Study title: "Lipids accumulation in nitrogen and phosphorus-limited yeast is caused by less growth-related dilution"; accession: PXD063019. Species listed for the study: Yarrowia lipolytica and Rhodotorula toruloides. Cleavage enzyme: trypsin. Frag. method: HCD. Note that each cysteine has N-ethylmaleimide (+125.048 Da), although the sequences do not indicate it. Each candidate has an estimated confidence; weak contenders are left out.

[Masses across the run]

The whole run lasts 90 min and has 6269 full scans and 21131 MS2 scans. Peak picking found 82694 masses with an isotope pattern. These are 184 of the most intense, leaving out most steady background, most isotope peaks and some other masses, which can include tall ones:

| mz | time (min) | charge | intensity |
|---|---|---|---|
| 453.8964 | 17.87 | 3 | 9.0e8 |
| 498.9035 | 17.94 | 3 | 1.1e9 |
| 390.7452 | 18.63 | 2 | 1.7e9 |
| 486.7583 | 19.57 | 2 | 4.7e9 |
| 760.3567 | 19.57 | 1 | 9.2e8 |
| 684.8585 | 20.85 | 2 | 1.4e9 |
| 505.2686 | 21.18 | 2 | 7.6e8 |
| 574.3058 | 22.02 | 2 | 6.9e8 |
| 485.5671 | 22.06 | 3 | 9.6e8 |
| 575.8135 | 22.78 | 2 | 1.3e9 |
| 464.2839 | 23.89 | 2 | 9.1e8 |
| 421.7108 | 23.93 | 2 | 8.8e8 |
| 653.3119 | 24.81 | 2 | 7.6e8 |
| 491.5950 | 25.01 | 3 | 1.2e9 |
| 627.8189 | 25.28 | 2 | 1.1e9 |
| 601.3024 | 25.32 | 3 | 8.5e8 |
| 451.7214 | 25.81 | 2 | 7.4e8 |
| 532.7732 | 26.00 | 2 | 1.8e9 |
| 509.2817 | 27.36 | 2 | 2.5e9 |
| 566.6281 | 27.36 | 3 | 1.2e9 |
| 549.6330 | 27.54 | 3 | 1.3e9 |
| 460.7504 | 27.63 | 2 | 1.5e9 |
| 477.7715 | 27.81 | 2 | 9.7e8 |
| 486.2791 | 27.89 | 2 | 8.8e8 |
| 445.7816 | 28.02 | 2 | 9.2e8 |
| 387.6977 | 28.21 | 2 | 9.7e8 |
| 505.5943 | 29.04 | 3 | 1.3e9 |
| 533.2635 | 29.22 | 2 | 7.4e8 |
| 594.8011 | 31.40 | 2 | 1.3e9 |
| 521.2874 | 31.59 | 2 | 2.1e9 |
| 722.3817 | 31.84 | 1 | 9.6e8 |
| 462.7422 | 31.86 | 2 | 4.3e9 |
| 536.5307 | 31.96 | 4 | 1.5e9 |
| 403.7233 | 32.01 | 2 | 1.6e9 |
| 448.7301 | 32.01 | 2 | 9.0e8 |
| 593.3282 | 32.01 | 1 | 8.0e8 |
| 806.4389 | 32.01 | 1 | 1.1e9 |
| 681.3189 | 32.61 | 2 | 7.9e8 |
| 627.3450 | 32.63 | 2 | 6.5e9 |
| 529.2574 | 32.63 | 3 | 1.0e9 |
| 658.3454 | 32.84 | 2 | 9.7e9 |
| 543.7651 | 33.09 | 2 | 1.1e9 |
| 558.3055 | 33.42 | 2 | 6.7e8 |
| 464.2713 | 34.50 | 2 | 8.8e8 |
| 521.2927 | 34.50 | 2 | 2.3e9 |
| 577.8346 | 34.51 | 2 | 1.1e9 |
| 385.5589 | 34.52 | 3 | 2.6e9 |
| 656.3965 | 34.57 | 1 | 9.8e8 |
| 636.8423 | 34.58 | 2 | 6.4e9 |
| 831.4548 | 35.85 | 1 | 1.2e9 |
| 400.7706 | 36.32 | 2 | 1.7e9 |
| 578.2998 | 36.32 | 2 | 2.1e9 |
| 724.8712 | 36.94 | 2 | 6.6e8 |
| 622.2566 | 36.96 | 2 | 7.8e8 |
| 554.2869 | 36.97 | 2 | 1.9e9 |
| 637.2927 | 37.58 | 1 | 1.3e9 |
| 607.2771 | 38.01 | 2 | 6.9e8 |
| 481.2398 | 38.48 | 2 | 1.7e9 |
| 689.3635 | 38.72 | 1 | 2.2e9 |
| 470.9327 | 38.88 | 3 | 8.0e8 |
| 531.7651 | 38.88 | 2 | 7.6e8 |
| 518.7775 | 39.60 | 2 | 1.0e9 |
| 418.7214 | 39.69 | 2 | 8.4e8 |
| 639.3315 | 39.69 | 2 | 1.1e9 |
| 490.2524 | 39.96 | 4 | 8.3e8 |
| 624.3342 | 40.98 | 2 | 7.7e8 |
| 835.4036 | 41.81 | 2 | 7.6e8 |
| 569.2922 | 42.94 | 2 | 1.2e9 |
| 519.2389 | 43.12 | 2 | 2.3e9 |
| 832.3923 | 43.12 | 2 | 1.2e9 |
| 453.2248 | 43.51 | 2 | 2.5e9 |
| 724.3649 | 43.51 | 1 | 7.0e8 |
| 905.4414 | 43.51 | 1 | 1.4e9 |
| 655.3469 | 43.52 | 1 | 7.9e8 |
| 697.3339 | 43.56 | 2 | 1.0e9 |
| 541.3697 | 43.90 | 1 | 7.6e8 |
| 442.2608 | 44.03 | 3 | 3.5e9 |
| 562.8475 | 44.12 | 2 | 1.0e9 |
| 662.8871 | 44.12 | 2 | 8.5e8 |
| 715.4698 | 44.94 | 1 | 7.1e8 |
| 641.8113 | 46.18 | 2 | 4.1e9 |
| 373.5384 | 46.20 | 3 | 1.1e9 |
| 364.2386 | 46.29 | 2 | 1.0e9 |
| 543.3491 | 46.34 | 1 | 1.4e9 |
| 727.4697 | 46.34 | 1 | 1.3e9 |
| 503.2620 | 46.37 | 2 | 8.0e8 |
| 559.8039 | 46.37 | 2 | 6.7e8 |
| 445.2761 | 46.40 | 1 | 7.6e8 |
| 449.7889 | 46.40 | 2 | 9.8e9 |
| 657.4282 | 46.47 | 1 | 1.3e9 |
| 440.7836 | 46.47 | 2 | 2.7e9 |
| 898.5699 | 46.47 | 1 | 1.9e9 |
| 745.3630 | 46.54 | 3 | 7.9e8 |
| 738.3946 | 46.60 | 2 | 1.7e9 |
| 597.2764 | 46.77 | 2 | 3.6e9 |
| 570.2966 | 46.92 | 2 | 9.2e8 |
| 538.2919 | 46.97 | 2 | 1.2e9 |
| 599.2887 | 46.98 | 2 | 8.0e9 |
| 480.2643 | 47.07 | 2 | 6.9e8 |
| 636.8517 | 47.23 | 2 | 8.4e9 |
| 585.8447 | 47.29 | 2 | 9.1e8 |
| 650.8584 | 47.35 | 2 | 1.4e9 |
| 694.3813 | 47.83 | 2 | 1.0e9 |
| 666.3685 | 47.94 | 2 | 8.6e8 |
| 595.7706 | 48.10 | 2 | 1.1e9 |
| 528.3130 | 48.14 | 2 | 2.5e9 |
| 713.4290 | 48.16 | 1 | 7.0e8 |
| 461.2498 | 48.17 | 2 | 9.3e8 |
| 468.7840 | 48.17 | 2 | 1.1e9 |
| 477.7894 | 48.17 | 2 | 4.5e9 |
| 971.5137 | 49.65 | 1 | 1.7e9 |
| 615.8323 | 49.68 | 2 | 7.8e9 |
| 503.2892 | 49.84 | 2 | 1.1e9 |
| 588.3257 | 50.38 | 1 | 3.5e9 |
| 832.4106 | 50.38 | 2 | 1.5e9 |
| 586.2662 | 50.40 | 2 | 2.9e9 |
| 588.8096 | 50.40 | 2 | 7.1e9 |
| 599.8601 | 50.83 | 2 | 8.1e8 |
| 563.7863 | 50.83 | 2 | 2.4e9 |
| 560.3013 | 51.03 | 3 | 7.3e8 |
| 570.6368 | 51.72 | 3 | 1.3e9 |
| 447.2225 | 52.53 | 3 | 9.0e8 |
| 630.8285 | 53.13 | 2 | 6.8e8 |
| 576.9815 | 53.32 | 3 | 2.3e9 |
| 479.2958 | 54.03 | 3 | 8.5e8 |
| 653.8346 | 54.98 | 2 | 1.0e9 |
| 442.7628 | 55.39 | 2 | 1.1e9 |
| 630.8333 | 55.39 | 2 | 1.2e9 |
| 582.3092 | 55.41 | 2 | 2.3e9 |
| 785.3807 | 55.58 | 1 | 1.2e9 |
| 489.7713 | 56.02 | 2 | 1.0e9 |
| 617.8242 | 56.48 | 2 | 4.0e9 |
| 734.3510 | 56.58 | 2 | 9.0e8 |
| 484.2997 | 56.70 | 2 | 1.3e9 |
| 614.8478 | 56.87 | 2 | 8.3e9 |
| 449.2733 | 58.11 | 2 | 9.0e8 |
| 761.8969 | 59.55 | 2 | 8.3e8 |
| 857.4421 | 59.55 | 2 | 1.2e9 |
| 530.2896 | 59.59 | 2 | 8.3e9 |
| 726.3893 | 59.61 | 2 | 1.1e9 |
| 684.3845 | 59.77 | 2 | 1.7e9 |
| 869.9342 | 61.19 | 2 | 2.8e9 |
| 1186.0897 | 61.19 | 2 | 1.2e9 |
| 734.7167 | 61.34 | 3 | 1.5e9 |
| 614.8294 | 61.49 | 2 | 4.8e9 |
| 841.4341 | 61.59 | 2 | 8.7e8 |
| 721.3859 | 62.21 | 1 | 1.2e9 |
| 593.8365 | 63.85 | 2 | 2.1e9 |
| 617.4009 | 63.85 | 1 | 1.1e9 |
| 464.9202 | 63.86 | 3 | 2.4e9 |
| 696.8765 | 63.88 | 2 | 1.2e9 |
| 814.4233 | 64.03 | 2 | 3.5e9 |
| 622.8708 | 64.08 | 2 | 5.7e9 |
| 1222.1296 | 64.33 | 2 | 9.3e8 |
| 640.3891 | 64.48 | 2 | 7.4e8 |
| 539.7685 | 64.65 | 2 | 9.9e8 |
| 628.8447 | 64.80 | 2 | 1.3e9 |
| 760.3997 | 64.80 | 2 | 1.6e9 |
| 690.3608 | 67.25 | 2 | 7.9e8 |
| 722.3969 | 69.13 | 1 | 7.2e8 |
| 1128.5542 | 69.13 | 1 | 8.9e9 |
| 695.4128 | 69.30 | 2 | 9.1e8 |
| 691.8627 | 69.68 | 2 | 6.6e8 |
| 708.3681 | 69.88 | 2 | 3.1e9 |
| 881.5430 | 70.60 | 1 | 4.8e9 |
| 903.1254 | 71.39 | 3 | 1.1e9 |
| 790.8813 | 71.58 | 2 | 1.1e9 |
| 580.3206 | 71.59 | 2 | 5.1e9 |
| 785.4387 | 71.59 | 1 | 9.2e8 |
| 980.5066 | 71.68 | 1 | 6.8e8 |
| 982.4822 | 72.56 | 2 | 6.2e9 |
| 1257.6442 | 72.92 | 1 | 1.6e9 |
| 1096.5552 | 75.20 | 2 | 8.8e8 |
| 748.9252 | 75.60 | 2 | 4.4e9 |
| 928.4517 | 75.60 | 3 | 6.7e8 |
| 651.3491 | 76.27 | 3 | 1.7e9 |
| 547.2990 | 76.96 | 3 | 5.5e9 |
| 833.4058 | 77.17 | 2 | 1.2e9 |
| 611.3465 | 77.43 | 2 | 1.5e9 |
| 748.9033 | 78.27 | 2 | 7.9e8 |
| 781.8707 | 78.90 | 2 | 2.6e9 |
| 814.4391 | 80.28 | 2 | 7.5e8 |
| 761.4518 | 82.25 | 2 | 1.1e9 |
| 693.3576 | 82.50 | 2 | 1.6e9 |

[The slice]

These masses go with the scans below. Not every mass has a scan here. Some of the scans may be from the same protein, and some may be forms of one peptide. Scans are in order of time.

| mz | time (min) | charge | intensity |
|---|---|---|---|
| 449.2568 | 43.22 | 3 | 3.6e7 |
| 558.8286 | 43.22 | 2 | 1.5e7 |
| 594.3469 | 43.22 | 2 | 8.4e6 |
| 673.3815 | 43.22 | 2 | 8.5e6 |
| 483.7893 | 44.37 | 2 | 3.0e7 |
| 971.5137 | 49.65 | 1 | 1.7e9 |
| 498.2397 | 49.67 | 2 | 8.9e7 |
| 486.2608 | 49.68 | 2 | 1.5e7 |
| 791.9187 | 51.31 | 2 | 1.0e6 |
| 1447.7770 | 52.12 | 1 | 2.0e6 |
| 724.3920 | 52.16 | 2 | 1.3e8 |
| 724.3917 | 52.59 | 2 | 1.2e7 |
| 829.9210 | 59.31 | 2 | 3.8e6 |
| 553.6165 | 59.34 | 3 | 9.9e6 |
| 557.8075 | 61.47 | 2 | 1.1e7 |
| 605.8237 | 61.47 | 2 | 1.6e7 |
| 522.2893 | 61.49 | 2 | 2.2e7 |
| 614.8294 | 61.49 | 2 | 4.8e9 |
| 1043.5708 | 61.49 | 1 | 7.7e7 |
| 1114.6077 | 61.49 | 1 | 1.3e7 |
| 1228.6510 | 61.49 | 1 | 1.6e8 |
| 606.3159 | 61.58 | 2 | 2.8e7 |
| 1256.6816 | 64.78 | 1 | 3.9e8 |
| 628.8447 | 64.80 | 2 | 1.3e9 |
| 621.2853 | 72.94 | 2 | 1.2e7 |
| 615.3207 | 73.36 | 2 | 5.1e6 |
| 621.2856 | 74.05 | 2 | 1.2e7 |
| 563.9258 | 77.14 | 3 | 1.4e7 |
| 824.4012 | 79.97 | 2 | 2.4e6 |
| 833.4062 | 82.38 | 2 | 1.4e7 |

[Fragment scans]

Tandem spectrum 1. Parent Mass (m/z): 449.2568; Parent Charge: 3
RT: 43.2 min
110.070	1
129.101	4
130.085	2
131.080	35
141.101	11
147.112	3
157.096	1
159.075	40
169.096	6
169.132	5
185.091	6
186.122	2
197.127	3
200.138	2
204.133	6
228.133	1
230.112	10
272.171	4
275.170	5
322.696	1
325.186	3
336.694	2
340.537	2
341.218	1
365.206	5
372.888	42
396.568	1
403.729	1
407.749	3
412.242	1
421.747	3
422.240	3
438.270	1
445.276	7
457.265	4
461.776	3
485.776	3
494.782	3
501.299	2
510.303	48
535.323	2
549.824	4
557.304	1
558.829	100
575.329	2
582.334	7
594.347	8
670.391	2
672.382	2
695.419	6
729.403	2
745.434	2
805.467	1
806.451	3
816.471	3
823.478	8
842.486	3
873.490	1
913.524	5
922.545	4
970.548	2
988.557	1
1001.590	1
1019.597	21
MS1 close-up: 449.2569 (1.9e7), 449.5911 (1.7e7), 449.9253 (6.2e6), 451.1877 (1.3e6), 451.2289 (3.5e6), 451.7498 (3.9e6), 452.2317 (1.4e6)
Explained peaks:
147.112 y1
204.133 y2
275.170 y3
445.276 y5
582.334 y6
695.419 y7
823.478 y8
412.242 y8^2+
922.545 y9
461.776 y9^2+
1019.597 y10
510.303 y10^2+
558.829 y11^2+
372.888 y11^3+
594.347 y12^2+
396.568 y12^3+
159.075 b2
230.112 b3
129.101 y1-H2O
130.085 y1-NH3
186.122 y2-H2O
806.451 y8-NH3
403.729 y8-NH3^2+
131.080 a2
141.101 internal AP-CO
169.096 internal AP
169.132 internal PV-CO
197.127 internal PV
200.138 internal VQ-CO
228.133 internal VQ
325.186 internal PVQ
341.218 internal VQL
422.240 internal PPVQ
438.270 internal PVQL
535.323 internal PPVQL
575.329 internal PVQLH
672.382 internal PPVQLH
110.070 imm. H
ID: SAAPPVQLHGLAGK (confidence 0.99)
Source protein: ATP synthase subunit 5, mitochondrial (RHTO0S_06e10308g, A0A061AY40)

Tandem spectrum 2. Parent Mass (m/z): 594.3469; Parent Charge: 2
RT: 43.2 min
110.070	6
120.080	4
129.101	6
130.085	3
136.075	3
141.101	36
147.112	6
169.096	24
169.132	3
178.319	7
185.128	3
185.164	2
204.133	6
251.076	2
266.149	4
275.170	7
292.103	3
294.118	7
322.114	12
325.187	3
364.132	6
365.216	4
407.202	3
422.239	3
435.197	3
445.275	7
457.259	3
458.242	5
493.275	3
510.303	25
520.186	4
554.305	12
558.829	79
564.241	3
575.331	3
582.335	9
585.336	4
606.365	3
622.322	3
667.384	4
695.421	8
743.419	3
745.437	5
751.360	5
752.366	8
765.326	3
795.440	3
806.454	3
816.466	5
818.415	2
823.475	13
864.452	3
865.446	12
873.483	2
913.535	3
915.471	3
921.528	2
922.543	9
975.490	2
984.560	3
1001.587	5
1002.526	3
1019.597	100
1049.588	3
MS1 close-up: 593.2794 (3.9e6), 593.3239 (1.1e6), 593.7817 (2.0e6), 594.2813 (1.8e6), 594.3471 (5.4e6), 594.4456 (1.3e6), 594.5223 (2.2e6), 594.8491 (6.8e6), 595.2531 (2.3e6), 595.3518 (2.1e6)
Against scan 1, this peptide measures about 158.07 Da lighter. The two peak together, so the shorter may have broken off the longer in the ion source. Shared peaks include scan 1's y5, y6, y7, y8, y9, y10, y10^2+ and y11^2+.
Explained peaks:
147.112 y1
204.133 y2
275.170 y3
445.275 y5
582.335 y6
695.421 y7
823.475 y8
922.543 y9
1019.597 y10
510.303 y10^2+
558.829 y11^2+
169.096 b2
266.149 b3
365.216 b4
493.275 b5
606.365 b6
743.419 b7
984.560 b10
129.101 y1-H2O
130.085 y1-NH3
806.454 y8-NH3
141.101 a2
585.336 prec-H2O^2+
185.128 internal LA
325.187 internal PVQ
422.239 internal PPVQ
575.331 internal PVQLH
110.070 imm. H
ID: APPVQLHGLAGK (confidence 0.99)
Source protein: ATP synthase subunit 5, mitochondrial (RHTO0S_06e10308g, A0A061AY40)

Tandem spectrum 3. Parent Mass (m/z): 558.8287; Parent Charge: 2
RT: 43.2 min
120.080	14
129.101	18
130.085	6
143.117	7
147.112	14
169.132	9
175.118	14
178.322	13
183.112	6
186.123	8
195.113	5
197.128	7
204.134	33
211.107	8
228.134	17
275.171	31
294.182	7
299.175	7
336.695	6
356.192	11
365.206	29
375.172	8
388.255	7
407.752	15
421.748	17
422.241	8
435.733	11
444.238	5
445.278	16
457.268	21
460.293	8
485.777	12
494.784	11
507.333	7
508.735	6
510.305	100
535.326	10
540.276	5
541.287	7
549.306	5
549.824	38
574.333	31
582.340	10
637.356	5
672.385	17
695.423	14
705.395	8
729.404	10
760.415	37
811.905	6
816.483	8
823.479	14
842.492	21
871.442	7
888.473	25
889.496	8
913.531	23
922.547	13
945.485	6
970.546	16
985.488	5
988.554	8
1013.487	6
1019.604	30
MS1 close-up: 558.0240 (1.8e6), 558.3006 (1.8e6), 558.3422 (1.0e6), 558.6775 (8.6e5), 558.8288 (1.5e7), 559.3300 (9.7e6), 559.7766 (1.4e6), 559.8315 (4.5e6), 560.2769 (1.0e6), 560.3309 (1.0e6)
Compared with scan 2, the neutral mass is about 71.04 Da lighter. The two peak together, so the shorter may have broken off the longer in the ion source. Shared peaks include scan 2's y3, y5, y6, y7, y8, y9, y10 and y10^2+. Moved by the same mass: that scan's b3 to 195.113 (b2 here), b4 to 294.182 (b3 here), b5 to 422.241 (b4 here), b6 to 535.326 (b5 here), b7 to 672.385 (b6 here).
Explained peaks:
147.112 y1
204.134 y2
275.171 y3
388.255 y4
445.278 y5
582.340 y6
695.423 y7
823.479 y8
922.547 y9
1019.604 y10
510.305 y10^2+
195.113 b2
294.182 b3
422.241 b4
535.326 b5
672.385 b6
336.695 b6^2+
729.404 b7
365.206 b7^2+
842.492 b8
421.748 b8^2+
913.531 b9
457.268 b9^2+
970.546 b10
485.777 b10^2+
129.101 y1-H2O
130.085 y1-NH3
186.123 y2-H2O
507.333 a5
549.824 prec-H2O^2+
169.132 internal PV-CO
197.128 internal PV
228.134 internal VQ
ID: PPVQLHGLAGK (confidence 0.99)
Source protein: ATP synthase subunit 5, mitochondrial (RHTO0S_06e10308g, A0A061AY40)

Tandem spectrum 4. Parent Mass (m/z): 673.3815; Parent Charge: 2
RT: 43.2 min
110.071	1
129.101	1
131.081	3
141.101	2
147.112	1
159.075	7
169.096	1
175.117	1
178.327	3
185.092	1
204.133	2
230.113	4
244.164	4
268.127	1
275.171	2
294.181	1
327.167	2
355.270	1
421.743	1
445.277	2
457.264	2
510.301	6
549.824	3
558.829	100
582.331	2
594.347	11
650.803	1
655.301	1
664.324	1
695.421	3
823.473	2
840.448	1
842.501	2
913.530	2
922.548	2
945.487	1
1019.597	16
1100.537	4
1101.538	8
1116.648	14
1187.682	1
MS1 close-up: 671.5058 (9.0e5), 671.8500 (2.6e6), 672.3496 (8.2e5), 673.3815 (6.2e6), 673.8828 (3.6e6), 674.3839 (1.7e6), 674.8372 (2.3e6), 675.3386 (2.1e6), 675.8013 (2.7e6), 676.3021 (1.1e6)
Same neutral mass as scan 1, in a different charge state and at about the same time. Shared peaks include scan 1's y6, y7, y8, y9, y10, y10^2+, y11^2+ and y12^2+.
Explained peaks:
147.112 y1
204.133 y2
275.171 y3
445.277 y5
582.331 y6
695.421 y7
823.473 y8
922.548 y9
1019.597 y10
510.301 y10^2+
1116.648 y11
558.829 y11^2+
1187.682 y12
594.347 y12^2+
159.075 b2
230.113 b3
327.167 b4
129.101 y1-H2O
131.081 a2
141.101 internal AP-CO
169.096 internal AP
294.181 internal PPV
110.071 imm. H
ID: SAAPPVQLHGLAGK (confidence 0.99)
Source protein: ATP synthase subunit 5, mitochondrial (RHTO0S_06e10308g, A0A061AY40)

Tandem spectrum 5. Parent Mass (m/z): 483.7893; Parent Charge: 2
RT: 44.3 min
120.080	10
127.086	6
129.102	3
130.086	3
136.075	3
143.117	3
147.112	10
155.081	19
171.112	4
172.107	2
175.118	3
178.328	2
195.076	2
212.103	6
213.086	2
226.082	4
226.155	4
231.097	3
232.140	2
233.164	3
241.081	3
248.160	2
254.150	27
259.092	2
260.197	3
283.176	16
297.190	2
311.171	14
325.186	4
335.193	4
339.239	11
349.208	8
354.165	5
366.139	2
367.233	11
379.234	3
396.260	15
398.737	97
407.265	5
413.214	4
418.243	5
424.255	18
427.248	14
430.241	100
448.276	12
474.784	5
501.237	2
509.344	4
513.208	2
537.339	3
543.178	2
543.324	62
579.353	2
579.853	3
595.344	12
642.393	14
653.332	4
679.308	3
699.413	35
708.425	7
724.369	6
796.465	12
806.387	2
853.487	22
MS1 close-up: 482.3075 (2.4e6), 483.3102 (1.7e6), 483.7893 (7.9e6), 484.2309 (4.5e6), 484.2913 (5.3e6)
Explained peaks:
175.118 y1
232.140 y2
430.241 y4
543.324 y5
642.393 y6
699.413 y7
796.465 y8
398.737 y8^2+
853.487 y9
427.248 y9^2+
171.112 b2
325.186 b4
424.255 b5
537.339 b6
413.214 y4-NH3
418.243 y9-H2O^2+
143.117 a2
297.190 a4
396.260 a5
509.344 a6
474.784 prec-H2O^2+
127.086 internal GP-CO
155.081 internal GP
212.103 internal GPG
254.150 internal PGV
311.171 internal GPGV
367.233 internal PGVI
ID: IGPGVIPTGR (confidence 0.99)
Source protein: Ribose-5-phosphate isomerase (FGENESH: predicted gene_3.472, A0A0K3CC83)
Another precursor seems to contribute: EELFVTTK [z=2] - y1 147.112, y2 248.160, b2 259.092, y3 349.208, y4 448.276, y5 595.344, y6 708.425

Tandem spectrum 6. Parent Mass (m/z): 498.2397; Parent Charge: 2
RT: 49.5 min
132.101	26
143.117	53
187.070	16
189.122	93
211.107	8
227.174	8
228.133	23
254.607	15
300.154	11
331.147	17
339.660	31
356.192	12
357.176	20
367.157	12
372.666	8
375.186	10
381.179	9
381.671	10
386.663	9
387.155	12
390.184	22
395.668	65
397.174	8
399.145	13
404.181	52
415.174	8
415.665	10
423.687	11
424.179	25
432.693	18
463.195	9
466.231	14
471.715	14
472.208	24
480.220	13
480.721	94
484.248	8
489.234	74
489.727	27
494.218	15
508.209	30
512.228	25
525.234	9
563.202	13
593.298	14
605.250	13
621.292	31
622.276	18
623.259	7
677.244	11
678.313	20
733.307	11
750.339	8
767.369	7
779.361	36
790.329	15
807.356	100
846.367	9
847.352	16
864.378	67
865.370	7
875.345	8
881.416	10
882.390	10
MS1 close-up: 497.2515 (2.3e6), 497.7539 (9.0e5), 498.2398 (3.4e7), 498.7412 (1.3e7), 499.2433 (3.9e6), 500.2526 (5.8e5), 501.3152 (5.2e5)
Explained peaks: -
ID: not identified

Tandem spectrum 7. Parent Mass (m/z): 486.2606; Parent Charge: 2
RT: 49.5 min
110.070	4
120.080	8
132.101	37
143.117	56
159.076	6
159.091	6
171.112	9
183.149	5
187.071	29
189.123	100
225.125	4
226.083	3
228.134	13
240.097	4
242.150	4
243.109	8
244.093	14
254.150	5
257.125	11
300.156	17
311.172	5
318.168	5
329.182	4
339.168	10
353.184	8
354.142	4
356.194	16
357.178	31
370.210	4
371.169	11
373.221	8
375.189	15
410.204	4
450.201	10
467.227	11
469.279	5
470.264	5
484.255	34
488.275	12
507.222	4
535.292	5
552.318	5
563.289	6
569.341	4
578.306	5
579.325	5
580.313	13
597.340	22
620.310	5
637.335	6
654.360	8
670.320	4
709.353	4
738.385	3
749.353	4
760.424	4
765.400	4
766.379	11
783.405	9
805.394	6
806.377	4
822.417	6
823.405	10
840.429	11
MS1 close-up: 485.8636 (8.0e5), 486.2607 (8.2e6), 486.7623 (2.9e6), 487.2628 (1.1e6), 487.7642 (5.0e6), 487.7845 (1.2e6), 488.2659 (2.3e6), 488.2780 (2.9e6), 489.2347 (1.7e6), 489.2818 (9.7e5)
Explained peaks:
132.101 y1
189.123 y2
318.168 y3
375.189 y4
488.275 y5
228.134 b2
356.194 b3
484.255 b4
597.340 b5
654.360 b6
783.405 b7
840.429 b8
171.112 y2-H2O
300.156 y3-H2O
357.178 y4-H2O
470.264 y5-H2O
339.168 b3-NH3
467.227 b4-NH3
579.325 b5-H2O
580.313 b5-NH3
637.335 b6-NH3
765.400 b7-H2O
766.379 b7-NH3
822.417 b8-H2O
823.405 b8-NH3
569.341 a5
159.076 internal GE-CO
187.071 internal GE
226.083 internal GEG-H2O
242.150 internal QL
243.109 internal NQ
244.093 internal GEG
257.125 internal QQ
370.210 internal QQL
371.169 internal NQQ
ID: LNQQLGEGI (confidence 0.99)
Source protein: ATP synthase subunit 5, mitochondrial (RHTO0S_06e10308g, A0A061AY40)

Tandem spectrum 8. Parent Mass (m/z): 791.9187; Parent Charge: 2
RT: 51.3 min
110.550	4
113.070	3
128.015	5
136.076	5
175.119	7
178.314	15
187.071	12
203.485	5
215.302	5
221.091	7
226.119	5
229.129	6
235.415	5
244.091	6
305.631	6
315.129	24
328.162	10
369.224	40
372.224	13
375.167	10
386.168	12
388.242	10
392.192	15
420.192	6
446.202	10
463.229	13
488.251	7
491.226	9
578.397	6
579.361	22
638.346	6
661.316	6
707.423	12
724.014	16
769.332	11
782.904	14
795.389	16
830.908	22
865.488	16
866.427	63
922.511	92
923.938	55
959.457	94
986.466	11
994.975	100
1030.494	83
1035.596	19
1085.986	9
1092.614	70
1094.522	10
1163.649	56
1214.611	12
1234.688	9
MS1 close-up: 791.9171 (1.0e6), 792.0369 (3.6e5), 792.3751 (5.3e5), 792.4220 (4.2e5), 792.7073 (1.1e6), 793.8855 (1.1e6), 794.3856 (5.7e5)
Explained peaks:
175.119 y1
369.224 y3
579.361 y5
707.423 y7
865.488 y9
922.511 y10
1035.596 y11
1092.614 y12
1163.649 y13
1234.688 y14
221.091 b2
420.192 b5
491.226 b6
1214.611 b15
986.466 b13-H2O
392.192 a5
463.229 a6
226.119 internal GAP
136.076 imm. Y
ID: YGAGAAGLGGTGAPLPPR (confidence 0.99)
Source protein: Uncharacterized protein (FGENESH: predicted gene_13.44, A0A0K3CN05)

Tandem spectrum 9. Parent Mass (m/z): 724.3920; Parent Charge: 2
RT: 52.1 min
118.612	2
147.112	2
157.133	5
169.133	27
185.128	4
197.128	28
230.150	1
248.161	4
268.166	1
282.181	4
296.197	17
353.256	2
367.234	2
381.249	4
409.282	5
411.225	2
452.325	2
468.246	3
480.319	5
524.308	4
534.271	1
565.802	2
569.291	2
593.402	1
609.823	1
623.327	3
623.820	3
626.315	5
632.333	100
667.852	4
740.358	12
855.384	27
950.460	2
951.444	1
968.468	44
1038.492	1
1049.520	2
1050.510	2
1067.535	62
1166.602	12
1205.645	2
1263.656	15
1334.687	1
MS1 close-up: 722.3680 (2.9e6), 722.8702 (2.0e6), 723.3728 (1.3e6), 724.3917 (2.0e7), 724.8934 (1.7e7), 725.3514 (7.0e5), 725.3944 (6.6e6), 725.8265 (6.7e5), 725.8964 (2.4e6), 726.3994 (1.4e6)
Explained peaks:
147.112 y1
248.161 y2
411.225 y3
468.246 y4
569.291 y5
626.315 y6
740.358 y7
855.384 y8
968.468 y9
1067.535 y10
534.271 y10^2+
1166.602 y11
1263.656 y12
632.333 y12^2+
1334.687 y13
667.852 y13^2+
185.128 b2
282.181 b3
381.249 b4
480.319 b5
593.402 b6
230.150 y2-H2O
950.460 y9-H2O
951.444 y9-NH3
1049.520 y10-H2O
1050.510 y10-NH3
623.327 y12-H2O^2+
623.820 y12-NH3^2+
157.133 a2
353.256 a4
452.325 a5
169.133 internal PV-CO
197.128 internal PV
268.166 internal APV
296.197 internal PVV
367.234 internal APVV
409.282 internal PVVL
524.308 internal PVVLD
ID: LAPVVLDNGTGYTK (confidence 0.99)
Source protein: Actin binding protein (AAT19DRAFT_15764, A0A2T0A4S3)

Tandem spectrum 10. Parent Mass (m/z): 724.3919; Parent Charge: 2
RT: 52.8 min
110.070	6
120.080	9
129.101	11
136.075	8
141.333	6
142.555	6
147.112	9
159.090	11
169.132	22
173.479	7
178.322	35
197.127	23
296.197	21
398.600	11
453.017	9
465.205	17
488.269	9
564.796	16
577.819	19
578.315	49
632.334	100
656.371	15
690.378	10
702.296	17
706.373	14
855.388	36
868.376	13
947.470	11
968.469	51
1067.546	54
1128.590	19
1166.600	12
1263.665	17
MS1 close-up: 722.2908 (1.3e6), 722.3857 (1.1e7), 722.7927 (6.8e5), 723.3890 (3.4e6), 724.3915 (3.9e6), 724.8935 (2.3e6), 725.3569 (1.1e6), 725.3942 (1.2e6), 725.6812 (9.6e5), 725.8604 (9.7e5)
The same precursor as scan 9. Shared peaks include scan 9's y1, y8, y9, y10, y11, y12 and y12^2+.
Explained peaks:
147.112 y1
855.388 y8
968.469 y9
1067.546 y10
1166.600 y11
1263.665 y12
632.334 y12^2+
129.101 y1-H2O
169.132 internal PV-CO
197.127 internal PV
296.197 internal PVV
136.075 imm. Y
ID: LAPVVLDNGTGYTK (confidence 0.90)
Source protein: Actin binding protein (AAT19DRAFT_15764, A0A2T0A4S3)

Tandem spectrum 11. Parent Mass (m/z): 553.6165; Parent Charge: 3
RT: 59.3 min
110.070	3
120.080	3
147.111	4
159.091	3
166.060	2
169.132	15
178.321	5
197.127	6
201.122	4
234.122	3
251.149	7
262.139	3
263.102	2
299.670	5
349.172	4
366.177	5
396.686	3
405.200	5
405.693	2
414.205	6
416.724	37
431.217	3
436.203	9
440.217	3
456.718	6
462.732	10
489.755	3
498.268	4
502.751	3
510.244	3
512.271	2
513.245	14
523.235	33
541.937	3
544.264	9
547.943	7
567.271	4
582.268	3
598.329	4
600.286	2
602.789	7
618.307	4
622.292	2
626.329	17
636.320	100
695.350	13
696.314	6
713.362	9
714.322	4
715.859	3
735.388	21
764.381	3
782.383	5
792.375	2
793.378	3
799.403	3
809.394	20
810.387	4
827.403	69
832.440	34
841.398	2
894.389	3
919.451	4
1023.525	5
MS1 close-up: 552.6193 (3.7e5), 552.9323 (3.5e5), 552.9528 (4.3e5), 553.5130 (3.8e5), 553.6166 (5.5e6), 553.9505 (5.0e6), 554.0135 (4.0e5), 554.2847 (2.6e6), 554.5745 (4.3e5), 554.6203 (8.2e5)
Explained peaks:
147.111 y1
262.139 y2
349.172 y3
436.203 y4
523.235 y5
636.320 y6
735.388 y7
832.440 y8
416.724 y8^2+
251.149 b2
366.177 b3
513.245 b4
626.329 b5
713.362 b6
827.403 b7
414.205 b7^2+
462.732 b8^2+
1023.525 b9
512.271 b9^2+
618.307 y6-H2O
764.381 y14-H2O^2+
695.350 b6-H2O
809.394 b7-H2O
405.200 b7-H2O^2+
405.693 b7-NH3^2+
547.943 prec-NH3^3+
169.132 internal PV-CO
197.127 internal PV
201.122 internal LS
263.102 internal DF
110.070 imm. H
120.080 imm. F
ID: IHDFLSNPVLSSSDK (confidence 0.99)
Source protein: ATP synthase subunit 5, mitochondrial (RHTO0S_06e10308g, A0A061AY40)

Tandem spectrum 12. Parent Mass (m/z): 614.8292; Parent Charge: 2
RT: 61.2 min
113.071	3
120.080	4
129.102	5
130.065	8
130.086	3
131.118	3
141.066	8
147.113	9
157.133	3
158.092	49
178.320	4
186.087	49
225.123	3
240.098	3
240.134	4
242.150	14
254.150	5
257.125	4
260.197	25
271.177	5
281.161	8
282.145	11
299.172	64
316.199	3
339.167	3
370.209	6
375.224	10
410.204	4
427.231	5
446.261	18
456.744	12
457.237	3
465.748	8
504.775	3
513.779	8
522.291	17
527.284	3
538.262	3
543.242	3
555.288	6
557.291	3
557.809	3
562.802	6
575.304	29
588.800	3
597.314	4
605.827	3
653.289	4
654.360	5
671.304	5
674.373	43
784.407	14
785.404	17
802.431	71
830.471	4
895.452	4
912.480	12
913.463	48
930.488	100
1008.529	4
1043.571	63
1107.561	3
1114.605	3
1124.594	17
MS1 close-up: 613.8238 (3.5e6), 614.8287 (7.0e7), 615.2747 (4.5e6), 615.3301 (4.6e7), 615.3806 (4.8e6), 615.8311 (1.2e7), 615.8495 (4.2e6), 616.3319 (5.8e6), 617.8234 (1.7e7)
Explained peaks:
147.113 y1
260.197 y2
375.224 y3
446.261 y4
575.304 y5
674.373 y6
802.431 y7
930.488 y8
465.748 y8^2+
1043.571 y9
522.291 y9^2+
1114.605 y10
557.809 y10^2+
186.087 b2
299.172 b3
427.231 b4
555.288 b5
654.360 b6
129.102 y1-H2O
130.086 y1-NH3
557.291 y5-H2O
785.404 y7-NH3
912.480 y8-H2O
913.463 y8-NH3
456.744 y8-H2O^2+
457.237 y8-NH3^2+
513.779 y9-NH3^2+
281.161 b3-H2O
282.145 b3-NH3
410.204 b4-NH3
538.262 b5-NH3
158.092 a2
271.177 a3
605.827 prec-H2O^2+
242.150 internal LQ
257.125 internal QQ
370.209 internal LQQ
ID: NALQQVEADLK (confidence 0.99)
Source protein: ATP synthase subunit 5, mitochondrial (RHTO0S_06e10308g, A0A061AY40)

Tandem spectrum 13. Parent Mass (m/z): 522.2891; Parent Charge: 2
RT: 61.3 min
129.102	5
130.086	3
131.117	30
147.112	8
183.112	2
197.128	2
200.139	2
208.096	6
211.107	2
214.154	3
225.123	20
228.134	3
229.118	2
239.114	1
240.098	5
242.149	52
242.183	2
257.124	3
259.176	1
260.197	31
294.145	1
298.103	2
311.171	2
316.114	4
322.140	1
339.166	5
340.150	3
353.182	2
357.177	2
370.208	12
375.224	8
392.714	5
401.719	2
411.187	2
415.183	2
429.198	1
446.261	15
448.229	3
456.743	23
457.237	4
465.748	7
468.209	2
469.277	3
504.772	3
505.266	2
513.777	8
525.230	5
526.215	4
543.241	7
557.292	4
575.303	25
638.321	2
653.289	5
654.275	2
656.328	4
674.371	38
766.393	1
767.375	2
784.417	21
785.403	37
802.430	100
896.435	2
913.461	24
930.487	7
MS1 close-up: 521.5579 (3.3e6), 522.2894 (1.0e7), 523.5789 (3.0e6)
Compared with scan 12, this peptide measures about 185.08 Da lighter. The two peak together, so the shorter may have broken off the longer in the ion source. Recurring here: scan 12's y2, y3, y4, y5, y6, y7, y8 and y8^2+. Shifted by that mass: that scan's b4 to 242.149 (b2 here), b5 to 370.208 (b3 here), b6 to 469.277 (b4 here).
Explained peaks:
147.112 y1
260.197 y2
375.224 y3
446.261 y4
575.303 y5
674.371 y6
802.430 y7
401.719 y7^2+
930.487 y8
465.748 y8^2+
242.149 b2
370.208 b3
469.277 b4
129.102 y1-H2O
130.086 y1-NH3
557.292 y5-H2O
784.417 y7-H2O
785.403 y7-NH3
392.714 y7-H2O^2+
913.461 y8-NH3
456.743 y8-H2O^2+
457.237 y8-NH3^2+
225.123 b2-NH3
353.182 b3-NH3
214.154 a2
513.777 prec-NH3^2+
200.139 internal QV-CO
211.107 internal VE-H2O
228.134 internal QV
229.118 internal VE
257.124 internal QQ
298.103 internal EAD-H2O
316.114 internal EAD
339.166 internal QVE-H2O
357.177 internal QVE
415.183 internal VEAD
429.198 internal EADL
ID: LQQVEADLK (confidence 0.99)
Source protein: ATP synthase subunit 5, mitochondrial (RHTO0S_06e10308g, A0A061AY40)

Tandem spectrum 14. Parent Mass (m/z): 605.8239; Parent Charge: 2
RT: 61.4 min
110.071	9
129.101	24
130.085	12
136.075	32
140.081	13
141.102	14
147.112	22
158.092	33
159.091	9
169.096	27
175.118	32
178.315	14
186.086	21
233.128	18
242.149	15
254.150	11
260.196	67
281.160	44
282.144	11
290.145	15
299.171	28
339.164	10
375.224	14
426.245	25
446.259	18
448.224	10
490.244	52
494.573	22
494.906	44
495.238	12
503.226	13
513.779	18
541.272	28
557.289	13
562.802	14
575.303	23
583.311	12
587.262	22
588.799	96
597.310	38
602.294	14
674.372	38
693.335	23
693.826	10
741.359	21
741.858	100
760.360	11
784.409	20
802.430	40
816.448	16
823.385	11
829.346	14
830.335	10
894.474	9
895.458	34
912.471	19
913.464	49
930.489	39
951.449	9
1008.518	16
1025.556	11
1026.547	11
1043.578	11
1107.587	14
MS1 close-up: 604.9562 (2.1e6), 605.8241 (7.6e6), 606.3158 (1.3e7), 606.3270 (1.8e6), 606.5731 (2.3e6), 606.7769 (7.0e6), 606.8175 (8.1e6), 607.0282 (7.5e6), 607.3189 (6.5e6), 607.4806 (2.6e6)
Explained peaks: -
ID: unidentified

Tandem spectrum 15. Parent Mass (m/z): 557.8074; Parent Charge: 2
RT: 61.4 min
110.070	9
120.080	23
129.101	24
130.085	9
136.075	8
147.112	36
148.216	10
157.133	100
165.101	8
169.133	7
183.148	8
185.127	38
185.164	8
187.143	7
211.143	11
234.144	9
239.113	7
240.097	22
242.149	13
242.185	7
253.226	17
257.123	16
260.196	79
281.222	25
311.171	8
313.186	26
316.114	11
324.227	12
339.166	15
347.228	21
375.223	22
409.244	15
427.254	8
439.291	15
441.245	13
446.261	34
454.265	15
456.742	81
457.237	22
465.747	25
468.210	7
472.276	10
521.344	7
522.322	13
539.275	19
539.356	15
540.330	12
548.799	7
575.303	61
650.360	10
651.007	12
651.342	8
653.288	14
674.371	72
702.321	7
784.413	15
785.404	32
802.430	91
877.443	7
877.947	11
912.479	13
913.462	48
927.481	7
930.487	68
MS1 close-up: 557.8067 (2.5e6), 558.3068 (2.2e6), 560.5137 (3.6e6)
Compared with scan 13, this peptide measures about 71.04 Da heavier. The two peak together, so the shorter may have broken off the longer in the ion source. The peaks in common include that scan's y2, y3, y4, y5, y6, y7, y8 and y8^2+. Shifted by that mass: scan 13's b2 to 313.186 (b3 here), b3 to 441.245 (b4 here).
Explained peaks:
147.112 y1
260.196 y2
375.223 y3
446.261 y4
575.303 y5
674.371 y6
802.430 y7
930.487 y8
465.747 y8^2+
185.127 b2
313.186 b3
441.245 b4
129.101 y1-H2O
130.085 y1-NH3
242.185 y2-H2O
784.413 y7-H2O
785.404 y7-NH3
912.479 y8-H2O
913.462 y8-NH3
456.742 y8-H2O^2+
457.237 y8-NH3^2+
651.342 b6-H2O
157.133 a2
548.799 prec-H2O^2+
242.149 internal LQ
257.123 internal QQ
316.114 internal EAD
ID: ALQQVEADLK (confidence 0.99)
Source protein: ATP synthase subunit 5, mitochondrial (RHTO0S_06e10308g, A0A061AY40)

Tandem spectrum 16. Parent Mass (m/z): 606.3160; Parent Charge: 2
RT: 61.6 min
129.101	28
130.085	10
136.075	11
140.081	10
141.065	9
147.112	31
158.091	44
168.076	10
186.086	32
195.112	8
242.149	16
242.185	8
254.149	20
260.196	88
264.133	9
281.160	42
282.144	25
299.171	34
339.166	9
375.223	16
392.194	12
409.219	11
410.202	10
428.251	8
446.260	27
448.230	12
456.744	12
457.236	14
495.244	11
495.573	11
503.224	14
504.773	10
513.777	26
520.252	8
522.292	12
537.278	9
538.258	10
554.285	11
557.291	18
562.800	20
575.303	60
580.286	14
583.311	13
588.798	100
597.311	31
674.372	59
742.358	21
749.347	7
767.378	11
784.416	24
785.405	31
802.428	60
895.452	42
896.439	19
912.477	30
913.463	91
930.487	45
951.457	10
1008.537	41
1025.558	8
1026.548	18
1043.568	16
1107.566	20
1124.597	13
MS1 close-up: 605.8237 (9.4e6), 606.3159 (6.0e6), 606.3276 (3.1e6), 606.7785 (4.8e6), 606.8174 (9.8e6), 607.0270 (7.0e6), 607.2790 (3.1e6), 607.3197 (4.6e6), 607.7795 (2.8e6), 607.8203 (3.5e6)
Compared with scan 12, the neutral mass is about 17.03 Da lighter. Recurring here: scan 12's b3, y1, y2, y3, y4, y5, y6 and y7. Shifted by that mass, divided by the ion's charge: that scan's b4 to 410.202, b5 to 538.258, y8 to 913.463, y8^2+ to 457.236, y9 to 1026.548.
Explained peaks:
147.112 y1
260.196 y2
375.223 y3
446.260 y4
575.303 y5
674.372 y6
802.428 y7
913.463 y8
457.236 y8^2+
1026.548 y9
513.777 y9^2+
186.086 b2
299.171 b3
410.202 b4
538.258 b5
129.101 y1-H2O
130.085 y1-NH3
242.185 y2-H2O
428.251 y4-H2O
557.291 y5-H2O
784.416 y7-H2O
785.405 y7-NH3
895.452 y8-H2O
896.439 y8-NH3
448.230 y8-H2O^2+
1008.537 y9-H2O
504.773 y9-H2O^2+
168.076 b2-H2O
281.160 b3-H2O
282.144 b3-NH3
392.194 b4-H2O
520.252 b5-H2O
749.347 b7-NH3
158.091 a2
597.311 prec-H2O^2+
339.166 internal Q(-17.03)QV
ID: NALQ(-17.03)QVEADLK (confidence 0.75) / other (confidence 0.25)
Source protein: ATP synthase subunit 5, mitochondrial (RHTO0S_06e10308g, A0A061AY40), if the peptide is right

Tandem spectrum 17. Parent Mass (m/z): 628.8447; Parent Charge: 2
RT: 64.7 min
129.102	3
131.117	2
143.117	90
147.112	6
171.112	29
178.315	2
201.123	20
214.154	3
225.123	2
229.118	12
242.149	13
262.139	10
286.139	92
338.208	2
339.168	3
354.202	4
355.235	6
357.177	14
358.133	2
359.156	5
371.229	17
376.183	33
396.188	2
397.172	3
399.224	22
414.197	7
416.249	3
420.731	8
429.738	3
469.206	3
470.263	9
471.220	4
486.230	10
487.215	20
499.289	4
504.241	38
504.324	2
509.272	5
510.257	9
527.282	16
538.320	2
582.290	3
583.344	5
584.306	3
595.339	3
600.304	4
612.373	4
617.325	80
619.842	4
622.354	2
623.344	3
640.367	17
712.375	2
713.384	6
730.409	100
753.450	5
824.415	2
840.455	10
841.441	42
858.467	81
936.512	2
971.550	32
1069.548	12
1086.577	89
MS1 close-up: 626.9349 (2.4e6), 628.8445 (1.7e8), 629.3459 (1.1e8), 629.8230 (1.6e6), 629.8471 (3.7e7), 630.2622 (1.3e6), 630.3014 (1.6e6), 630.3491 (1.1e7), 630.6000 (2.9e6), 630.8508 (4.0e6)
Explained peaks:
147.112 y1
262.139 y2
376.183 y3
504.241 y4
617.325 y5
730.409 y6
858.467 y7
429.738 y7^2+
971.550 y8
1086.577 y9
171.112 b2
286.139 b3
399.224 b4
527.282 b5
640.367 b6
753.450 b7
129.102 y1-H2O
359.156 y3-NH3
486.230 y4-H2O
487.215 y4-NH3
600.304 y5-NH3
713.384 y6-NH3
840.455 y7-H2O
841.441 y7-NH3
420.731 y7-H2O^2+
1069.548 y9-NH3
509.272 b5-H2O
510.257 b5-NH3
622.354 b6-H2O
623.344 b6-NH3
143.117 a2
371.229 a4
499.289 a5
612.373 a6
619.842 prec-H2O^2+
201.123 internal ID-CO
214.154 internal LQ-CO
229.118 internal ID
242.149 internal LQ
355.235 internal LQL
357.177 internal DLQ
358.133 internal QND
470.263 internal IDLQ
471.220 internal LQND
ID: GIDLQLLQNDK (confidence 0.99)
Source protein: serine--tRNA ligase (RHTO0S_05e07316g, A0A061B197)

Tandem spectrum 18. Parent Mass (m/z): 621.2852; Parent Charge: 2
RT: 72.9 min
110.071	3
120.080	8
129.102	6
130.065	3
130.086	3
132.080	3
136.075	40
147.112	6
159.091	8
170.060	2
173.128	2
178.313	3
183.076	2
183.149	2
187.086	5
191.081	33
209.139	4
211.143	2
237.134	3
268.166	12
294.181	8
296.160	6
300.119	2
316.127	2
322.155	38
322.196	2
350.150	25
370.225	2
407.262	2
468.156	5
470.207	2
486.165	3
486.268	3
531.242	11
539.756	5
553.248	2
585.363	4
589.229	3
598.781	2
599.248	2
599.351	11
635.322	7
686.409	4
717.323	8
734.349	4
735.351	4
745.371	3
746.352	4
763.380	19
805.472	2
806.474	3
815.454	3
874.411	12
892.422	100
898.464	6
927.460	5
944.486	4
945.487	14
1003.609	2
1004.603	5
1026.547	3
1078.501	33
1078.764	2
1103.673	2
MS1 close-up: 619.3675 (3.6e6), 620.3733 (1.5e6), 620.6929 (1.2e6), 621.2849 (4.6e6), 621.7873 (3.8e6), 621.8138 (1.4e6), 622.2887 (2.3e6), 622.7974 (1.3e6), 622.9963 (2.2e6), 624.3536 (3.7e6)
Explained peaks:
147.112 y1
294.181 y2
407.262 y3
635.322 y4
763.380 y5
892.422 y6
1078.501 y7
539.756 y7^2+
350.150 b2
129.102 y1-H2O
130.086 y1-NH3
746.352 y5-NH3
874.411 y6-H2O
531.242 y7-NH3^2+
322.155 a2
316.127 internal WE
468.156 internal EQC-H2O
470.207 internal QCI
486.165 internal EQC
599.248 internal EQCI
120.080 imm. F
136.075 imm. Y
159.091 imm. W
ID: YWEQCIFK (confidence 0.99)
Source protein: Actin binding protein (AAT19DRAFT_15764, A0A2T0A4S3)

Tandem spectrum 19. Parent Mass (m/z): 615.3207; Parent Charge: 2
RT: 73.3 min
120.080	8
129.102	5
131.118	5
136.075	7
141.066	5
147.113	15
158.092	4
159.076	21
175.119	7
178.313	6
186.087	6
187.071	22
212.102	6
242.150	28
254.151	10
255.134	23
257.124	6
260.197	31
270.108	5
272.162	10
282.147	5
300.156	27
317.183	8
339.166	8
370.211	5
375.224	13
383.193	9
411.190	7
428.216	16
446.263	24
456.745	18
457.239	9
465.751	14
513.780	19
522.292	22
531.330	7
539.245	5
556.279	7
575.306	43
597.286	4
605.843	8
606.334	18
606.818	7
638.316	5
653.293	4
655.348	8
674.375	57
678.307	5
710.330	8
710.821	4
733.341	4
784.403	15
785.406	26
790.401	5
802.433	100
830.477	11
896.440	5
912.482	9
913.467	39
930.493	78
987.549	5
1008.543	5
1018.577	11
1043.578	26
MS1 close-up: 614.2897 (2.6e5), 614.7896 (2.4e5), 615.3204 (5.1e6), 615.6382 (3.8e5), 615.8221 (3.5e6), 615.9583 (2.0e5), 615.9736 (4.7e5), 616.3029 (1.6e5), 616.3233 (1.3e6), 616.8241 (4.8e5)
Relative to scan 12, the neutral mass is about 0.98 Da heavier. Recurring here: scan 12's y4, y5, y6, y7, y8, y8^2+, y9 and y9^2+. Moved by the same mass: scan 12's b2 to 187.071, b3 to 300.156, b4 to 428.216, b5 to 556.279, b6 to 655.348.
Explained peaks:
147.113 y1
260.197 y2
375.224 y3
446.263 y4
575.306 y5
674.375 y6
802.433 y7
930.493 y8
465.751 y8^2+
1043.578 y9
522.292 y9^2+
187.071 b2
300.156 b3
428.216 b4
556.279 b5
655.348 b6
129.102 y1-H2O
785.406 y7-NH3
912.482 y8-H2O
913.467 y8-NH3
456.745 y8-H2O^2+
457.239 y8-NH3^2+
513.780 y9-NH3^2+
282.147 b3-H2O
411.190 b4-NH3
539.245 b5-NH3
638.316 b6-NH3
159.076 a2
272.162 a3
242.150 internal LQ
257.124 internal QQ
370.211 internal LQQ
ID: N(+0.98)ALQQVEADLK (confidence 0.95)
Source protein: ATP synthase subunit 5, mitochondrial (RHTO0S_06e10308g, A0A061AY40)

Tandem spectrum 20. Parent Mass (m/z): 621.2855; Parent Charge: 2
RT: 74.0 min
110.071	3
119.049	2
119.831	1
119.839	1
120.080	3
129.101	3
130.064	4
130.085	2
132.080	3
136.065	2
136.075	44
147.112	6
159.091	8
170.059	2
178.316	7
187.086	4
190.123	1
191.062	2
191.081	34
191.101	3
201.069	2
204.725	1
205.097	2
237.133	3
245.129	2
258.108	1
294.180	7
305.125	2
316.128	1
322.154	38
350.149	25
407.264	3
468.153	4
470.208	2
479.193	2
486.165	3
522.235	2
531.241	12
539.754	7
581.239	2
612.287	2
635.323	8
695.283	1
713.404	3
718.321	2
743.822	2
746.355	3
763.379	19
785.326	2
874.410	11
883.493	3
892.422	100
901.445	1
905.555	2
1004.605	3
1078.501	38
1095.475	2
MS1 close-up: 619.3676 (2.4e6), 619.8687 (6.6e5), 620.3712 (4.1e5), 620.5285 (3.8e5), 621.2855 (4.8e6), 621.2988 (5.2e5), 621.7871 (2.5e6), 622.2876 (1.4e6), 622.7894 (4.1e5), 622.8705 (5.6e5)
The same precursor as scan 18. Shared peaks include that scan's y1, y2, y3, y4, y5, y6, y7 and y7^2+.
Explained peaks:
147.112 y1
294.180 y2
407.264 y3
635.323 y4
763.379 y5
892.422 y6
1078.501 y7
539.754 y7^2+
350.149 b2
479.193 b3
129.101 y1-H2O
130.085 y1-NH3
746.355 y5-NH3
874.410 y6-H2O
531.241 y7-NH3^2+
322.154 a2
612.287 prec-H2O^2+
258.108 internal EQ
316.128 internal WE
468.153 internal EQC-H2O
470.208 internal QCI
486.165 internal EQC
120.080 imm. F
136.075 imm. Y
159.091 imm. W
ID: YWEQCIFK (confidence 0.99)
Source protein: Actin binding protein (AAT19DRAFT_15764, A0A2T0A4S3)

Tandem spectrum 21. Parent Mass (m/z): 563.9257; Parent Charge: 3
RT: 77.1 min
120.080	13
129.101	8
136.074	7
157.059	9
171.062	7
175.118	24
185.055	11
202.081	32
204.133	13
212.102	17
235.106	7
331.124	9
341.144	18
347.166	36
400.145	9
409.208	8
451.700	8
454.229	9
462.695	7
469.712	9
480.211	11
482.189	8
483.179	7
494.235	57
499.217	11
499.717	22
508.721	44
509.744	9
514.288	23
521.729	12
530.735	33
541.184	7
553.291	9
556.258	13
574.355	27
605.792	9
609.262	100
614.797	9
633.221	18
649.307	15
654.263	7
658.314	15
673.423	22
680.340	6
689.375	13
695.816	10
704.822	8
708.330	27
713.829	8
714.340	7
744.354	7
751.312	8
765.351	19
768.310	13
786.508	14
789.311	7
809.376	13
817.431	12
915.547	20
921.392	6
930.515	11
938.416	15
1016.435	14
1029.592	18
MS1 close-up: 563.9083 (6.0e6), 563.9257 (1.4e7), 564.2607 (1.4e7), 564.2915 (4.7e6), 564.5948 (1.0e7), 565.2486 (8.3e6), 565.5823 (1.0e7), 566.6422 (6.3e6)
Explained peaks: -
ID: none found

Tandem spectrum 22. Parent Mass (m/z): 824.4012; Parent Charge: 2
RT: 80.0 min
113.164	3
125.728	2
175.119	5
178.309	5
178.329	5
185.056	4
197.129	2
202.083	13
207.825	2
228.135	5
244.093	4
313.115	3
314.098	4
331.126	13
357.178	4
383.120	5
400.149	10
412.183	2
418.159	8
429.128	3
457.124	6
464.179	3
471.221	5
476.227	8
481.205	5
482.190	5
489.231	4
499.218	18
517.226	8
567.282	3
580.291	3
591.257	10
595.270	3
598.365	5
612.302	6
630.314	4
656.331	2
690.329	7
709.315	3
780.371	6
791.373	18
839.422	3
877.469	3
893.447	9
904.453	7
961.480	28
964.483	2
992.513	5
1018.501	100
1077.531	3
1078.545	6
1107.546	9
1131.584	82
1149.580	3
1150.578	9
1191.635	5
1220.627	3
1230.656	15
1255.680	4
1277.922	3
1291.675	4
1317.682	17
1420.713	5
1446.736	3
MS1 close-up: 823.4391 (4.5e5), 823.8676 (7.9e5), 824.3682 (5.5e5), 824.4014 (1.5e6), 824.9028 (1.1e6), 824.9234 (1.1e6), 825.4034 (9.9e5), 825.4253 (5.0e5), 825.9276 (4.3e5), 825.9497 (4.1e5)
Explained peaks:
175.119 y1
476.227 y4
591.257 y5
690.329 y6
791.373 y7
904.453 y8
961.480 y9
1018.501 y10
1131.584 y11
1230.656 y12
1317.682 y13
1446.736 y14
202.083 b2
331.126 b3
418.159 b4
517.226 b5
630.314 b6
185.056 b2-NH3
313.115 b3-H2O
314.098 b3-NH3
400.149 b4-H2O
499.218 b5-H2O
612.302 b6-H2O
839.422 b9-H2O
489.231 a5
228.135 internal LGG
244.093 internal NE
ID: SNESVLGGLTVDFGD(-18.01)R (confidence 0.85) / other (confidence 0.15)
Source protein: ATP synthase subunit 5, mitochondrial (RHTO0S_06e10308g, A0A061AY40)

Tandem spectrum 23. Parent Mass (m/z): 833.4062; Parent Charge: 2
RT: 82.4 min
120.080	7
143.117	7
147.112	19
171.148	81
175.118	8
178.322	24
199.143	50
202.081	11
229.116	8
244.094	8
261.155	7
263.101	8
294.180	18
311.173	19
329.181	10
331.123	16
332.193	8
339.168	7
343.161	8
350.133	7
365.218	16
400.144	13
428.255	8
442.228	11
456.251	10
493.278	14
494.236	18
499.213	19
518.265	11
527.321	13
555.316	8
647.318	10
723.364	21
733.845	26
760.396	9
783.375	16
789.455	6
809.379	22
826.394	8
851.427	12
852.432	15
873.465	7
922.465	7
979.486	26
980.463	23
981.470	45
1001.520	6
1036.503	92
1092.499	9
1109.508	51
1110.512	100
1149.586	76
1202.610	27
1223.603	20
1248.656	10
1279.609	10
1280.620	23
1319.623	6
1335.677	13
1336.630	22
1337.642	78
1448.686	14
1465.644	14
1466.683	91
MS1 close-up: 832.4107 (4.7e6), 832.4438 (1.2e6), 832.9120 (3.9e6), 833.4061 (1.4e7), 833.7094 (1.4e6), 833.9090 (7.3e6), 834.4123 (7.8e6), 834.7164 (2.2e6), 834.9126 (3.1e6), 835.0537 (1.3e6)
Compared with scan 22, the neutral mass is about 18.01 Da heavier. Shared peaks include that scan's b2, b3 and y1. Moved by the same mass: scan 22's y4 to 494.236, y7 to 809.379, y8 to 922.465, y9 to 979.486, y10 to 1036.503.
Explained peaks:
175.118 y1
494.236 y4
809.379 y7
922.465 y8
979.486 y9
1036.503 y10
1149.586 y11
1248.656 y12
1335.677 y13
202.081 b2
331.123 b3
1319.623 b13
400.144 b4-H2O
499.213 b5-H2O
329.181 internal GGLT
120.080 imm. F
ID: SNESVLGGLTVDFGDR (confidence 0.99)
Source protein: ATP synthase subunit 5, mitochondrial (RHTO0S_06e10308g, A0A061AY40)

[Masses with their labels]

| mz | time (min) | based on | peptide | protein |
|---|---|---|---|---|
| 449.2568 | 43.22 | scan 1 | SAAPPVQLHGLAGK | ATP synthase subunit 5, mitochondrial (A0A061AY40) |
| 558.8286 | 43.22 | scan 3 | PPVQLHGLAGK | ATP synthase subunit 5, mitochondrial (A0A061AY40) |
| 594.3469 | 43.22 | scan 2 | APPVQLHGLAGK | ATP synthase subunit 5, mitochondrial (A0A061AY40) |
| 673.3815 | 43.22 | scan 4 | SAAPPVQLHGLAGK | ATP synthase subunit 5, mitochondrial (A0A061AY40) |
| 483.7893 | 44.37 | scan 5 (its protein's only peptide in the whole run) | IGPGVIPTGR | Ribose-5-phosphate isomerase (A0A0K3CC83) (rests on one peptide) |
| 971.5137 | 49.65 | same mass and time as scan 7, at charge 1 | LNQQLGEGI | ATP synthase subunit 5, mitochondrial (A0A061AY40) |
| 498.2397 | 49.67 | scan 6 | no label | - |
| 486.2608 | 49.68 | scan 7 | LNQQLGEGI | ATP synthase subunit 5, mitochondrial (A0A061AY40) |
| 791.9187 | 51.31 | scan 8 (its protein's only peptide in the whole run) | YGAGAAGLGGTGAPLPPR | Uncharacterized protein (A0A0K3CN05) (rests on one peptide) |
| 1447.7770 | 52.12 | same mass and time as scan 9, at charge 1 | LAPVVLDNGTGYTK | Actin binding protein (A0A2T0A4S3) |
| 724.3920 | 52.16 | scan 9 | LAPVVLDNGTGYTK | Actin binding protein (A0A2T0A4S3) |
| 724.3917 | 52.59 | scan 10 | LAPVVLDNGTGYTK | Actin binding protein (A0A2T0A4S3) |
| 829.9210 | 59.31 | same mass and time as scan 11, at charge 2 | IHDFLSNPVLSSSDK | ATP synthase subunit 5, mitochondrial (A0A061AY40) |
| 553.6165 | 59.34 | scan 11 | IHDFLSNPVLSSSDK | ATP synthase subunit 5, mitochondrial (A0A061AY40) |
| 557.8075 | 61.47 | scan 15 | ALQQVEADLK | ATP synthase subunit 5, mitochondrial (A0A061AY40) |
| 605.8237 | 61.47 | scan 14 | no label | - |
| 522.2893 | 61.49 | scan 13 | LQQVEADLK | ATP synthase subunit 5, mitochondrial (A0A061AY40) |
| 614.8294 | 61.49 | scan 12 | NALQQVEADLK | ATP synthase subunit 5, mitochondrial (A0A061AY40) |
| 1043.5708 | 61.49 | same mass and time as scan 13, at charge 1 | LQQVEADLK | ATP synthase subunit 5, mitochondrial (A0A061AY40) |
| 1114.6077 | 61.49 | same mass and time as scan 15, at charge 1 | ALQQVEADLK | ATP synthase subunit 5, mitochondrial (A0A061AY40) |
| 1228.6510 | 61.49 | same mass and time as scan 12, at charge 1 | NALQQVEADLK | ATP synthase subunit 5, mitochondrial (A0A061AY40) |
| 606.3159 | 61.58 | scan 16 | NALQ(-17.03)QVEADLK (uncertain) | ATP synthase subunit 5, mitochondrial (A0A061AY40), if the peptide is right |
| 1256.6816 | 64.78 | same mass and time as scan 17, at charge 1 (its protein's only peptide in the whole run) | GIDLQLLQNDK | serine--tRNA ligase (A0A061B197) (rests on one peptide) |
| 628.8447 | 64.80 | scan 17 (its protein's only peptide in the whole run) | GIDLQLLQNDK | serine--tRNA ligase (A0A061B197) (rests on one peptide) |
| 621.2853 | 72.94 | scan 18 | YWEQCIFK | Actin binding protein (A0A2T0A4S3) |
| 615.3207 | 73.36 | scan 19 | N(+0.98)ALQQVEADLK | ATP synthase subunit 5, mitochondrial (A0A061AY40) |
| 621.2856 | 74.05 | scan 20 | YWEQCIFK | Actin binding protein (A0A2T0A4S3) |
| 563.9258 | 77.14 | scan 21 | no label | - |
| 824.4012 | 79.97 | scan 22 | SNESVLGGLTVDFGD(-18.01)R | ATP synthase subunit 5, mitochondrial (A0A061AY40) |
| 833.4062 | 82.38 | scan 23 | SNESVLGGLTVDFGDR | ATP synthase subunit 5, mitochondrial (A0A061AY40) |

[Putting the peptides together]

- Scans 1, 2, 3, 4, 7, 11, 12, 13, 15, 19, 22 and 23: 9 peptides of ATP synthase subunit 5, mitochondrial (RHTO0S_06e10308g, A0A061AY40). These scans cover residues 20-33, 46-56, 68-82, 176-191 and 204-212 of its 212 residues. Scan 16 may belong here too.
- Scans 9, 10, 18 and 20: 2 peptides of Actin binding protein (AAT19DRAFT_15764, A0A2T0A4S3). These scans cover residues 4-17 and 107-114 of its 435 residues.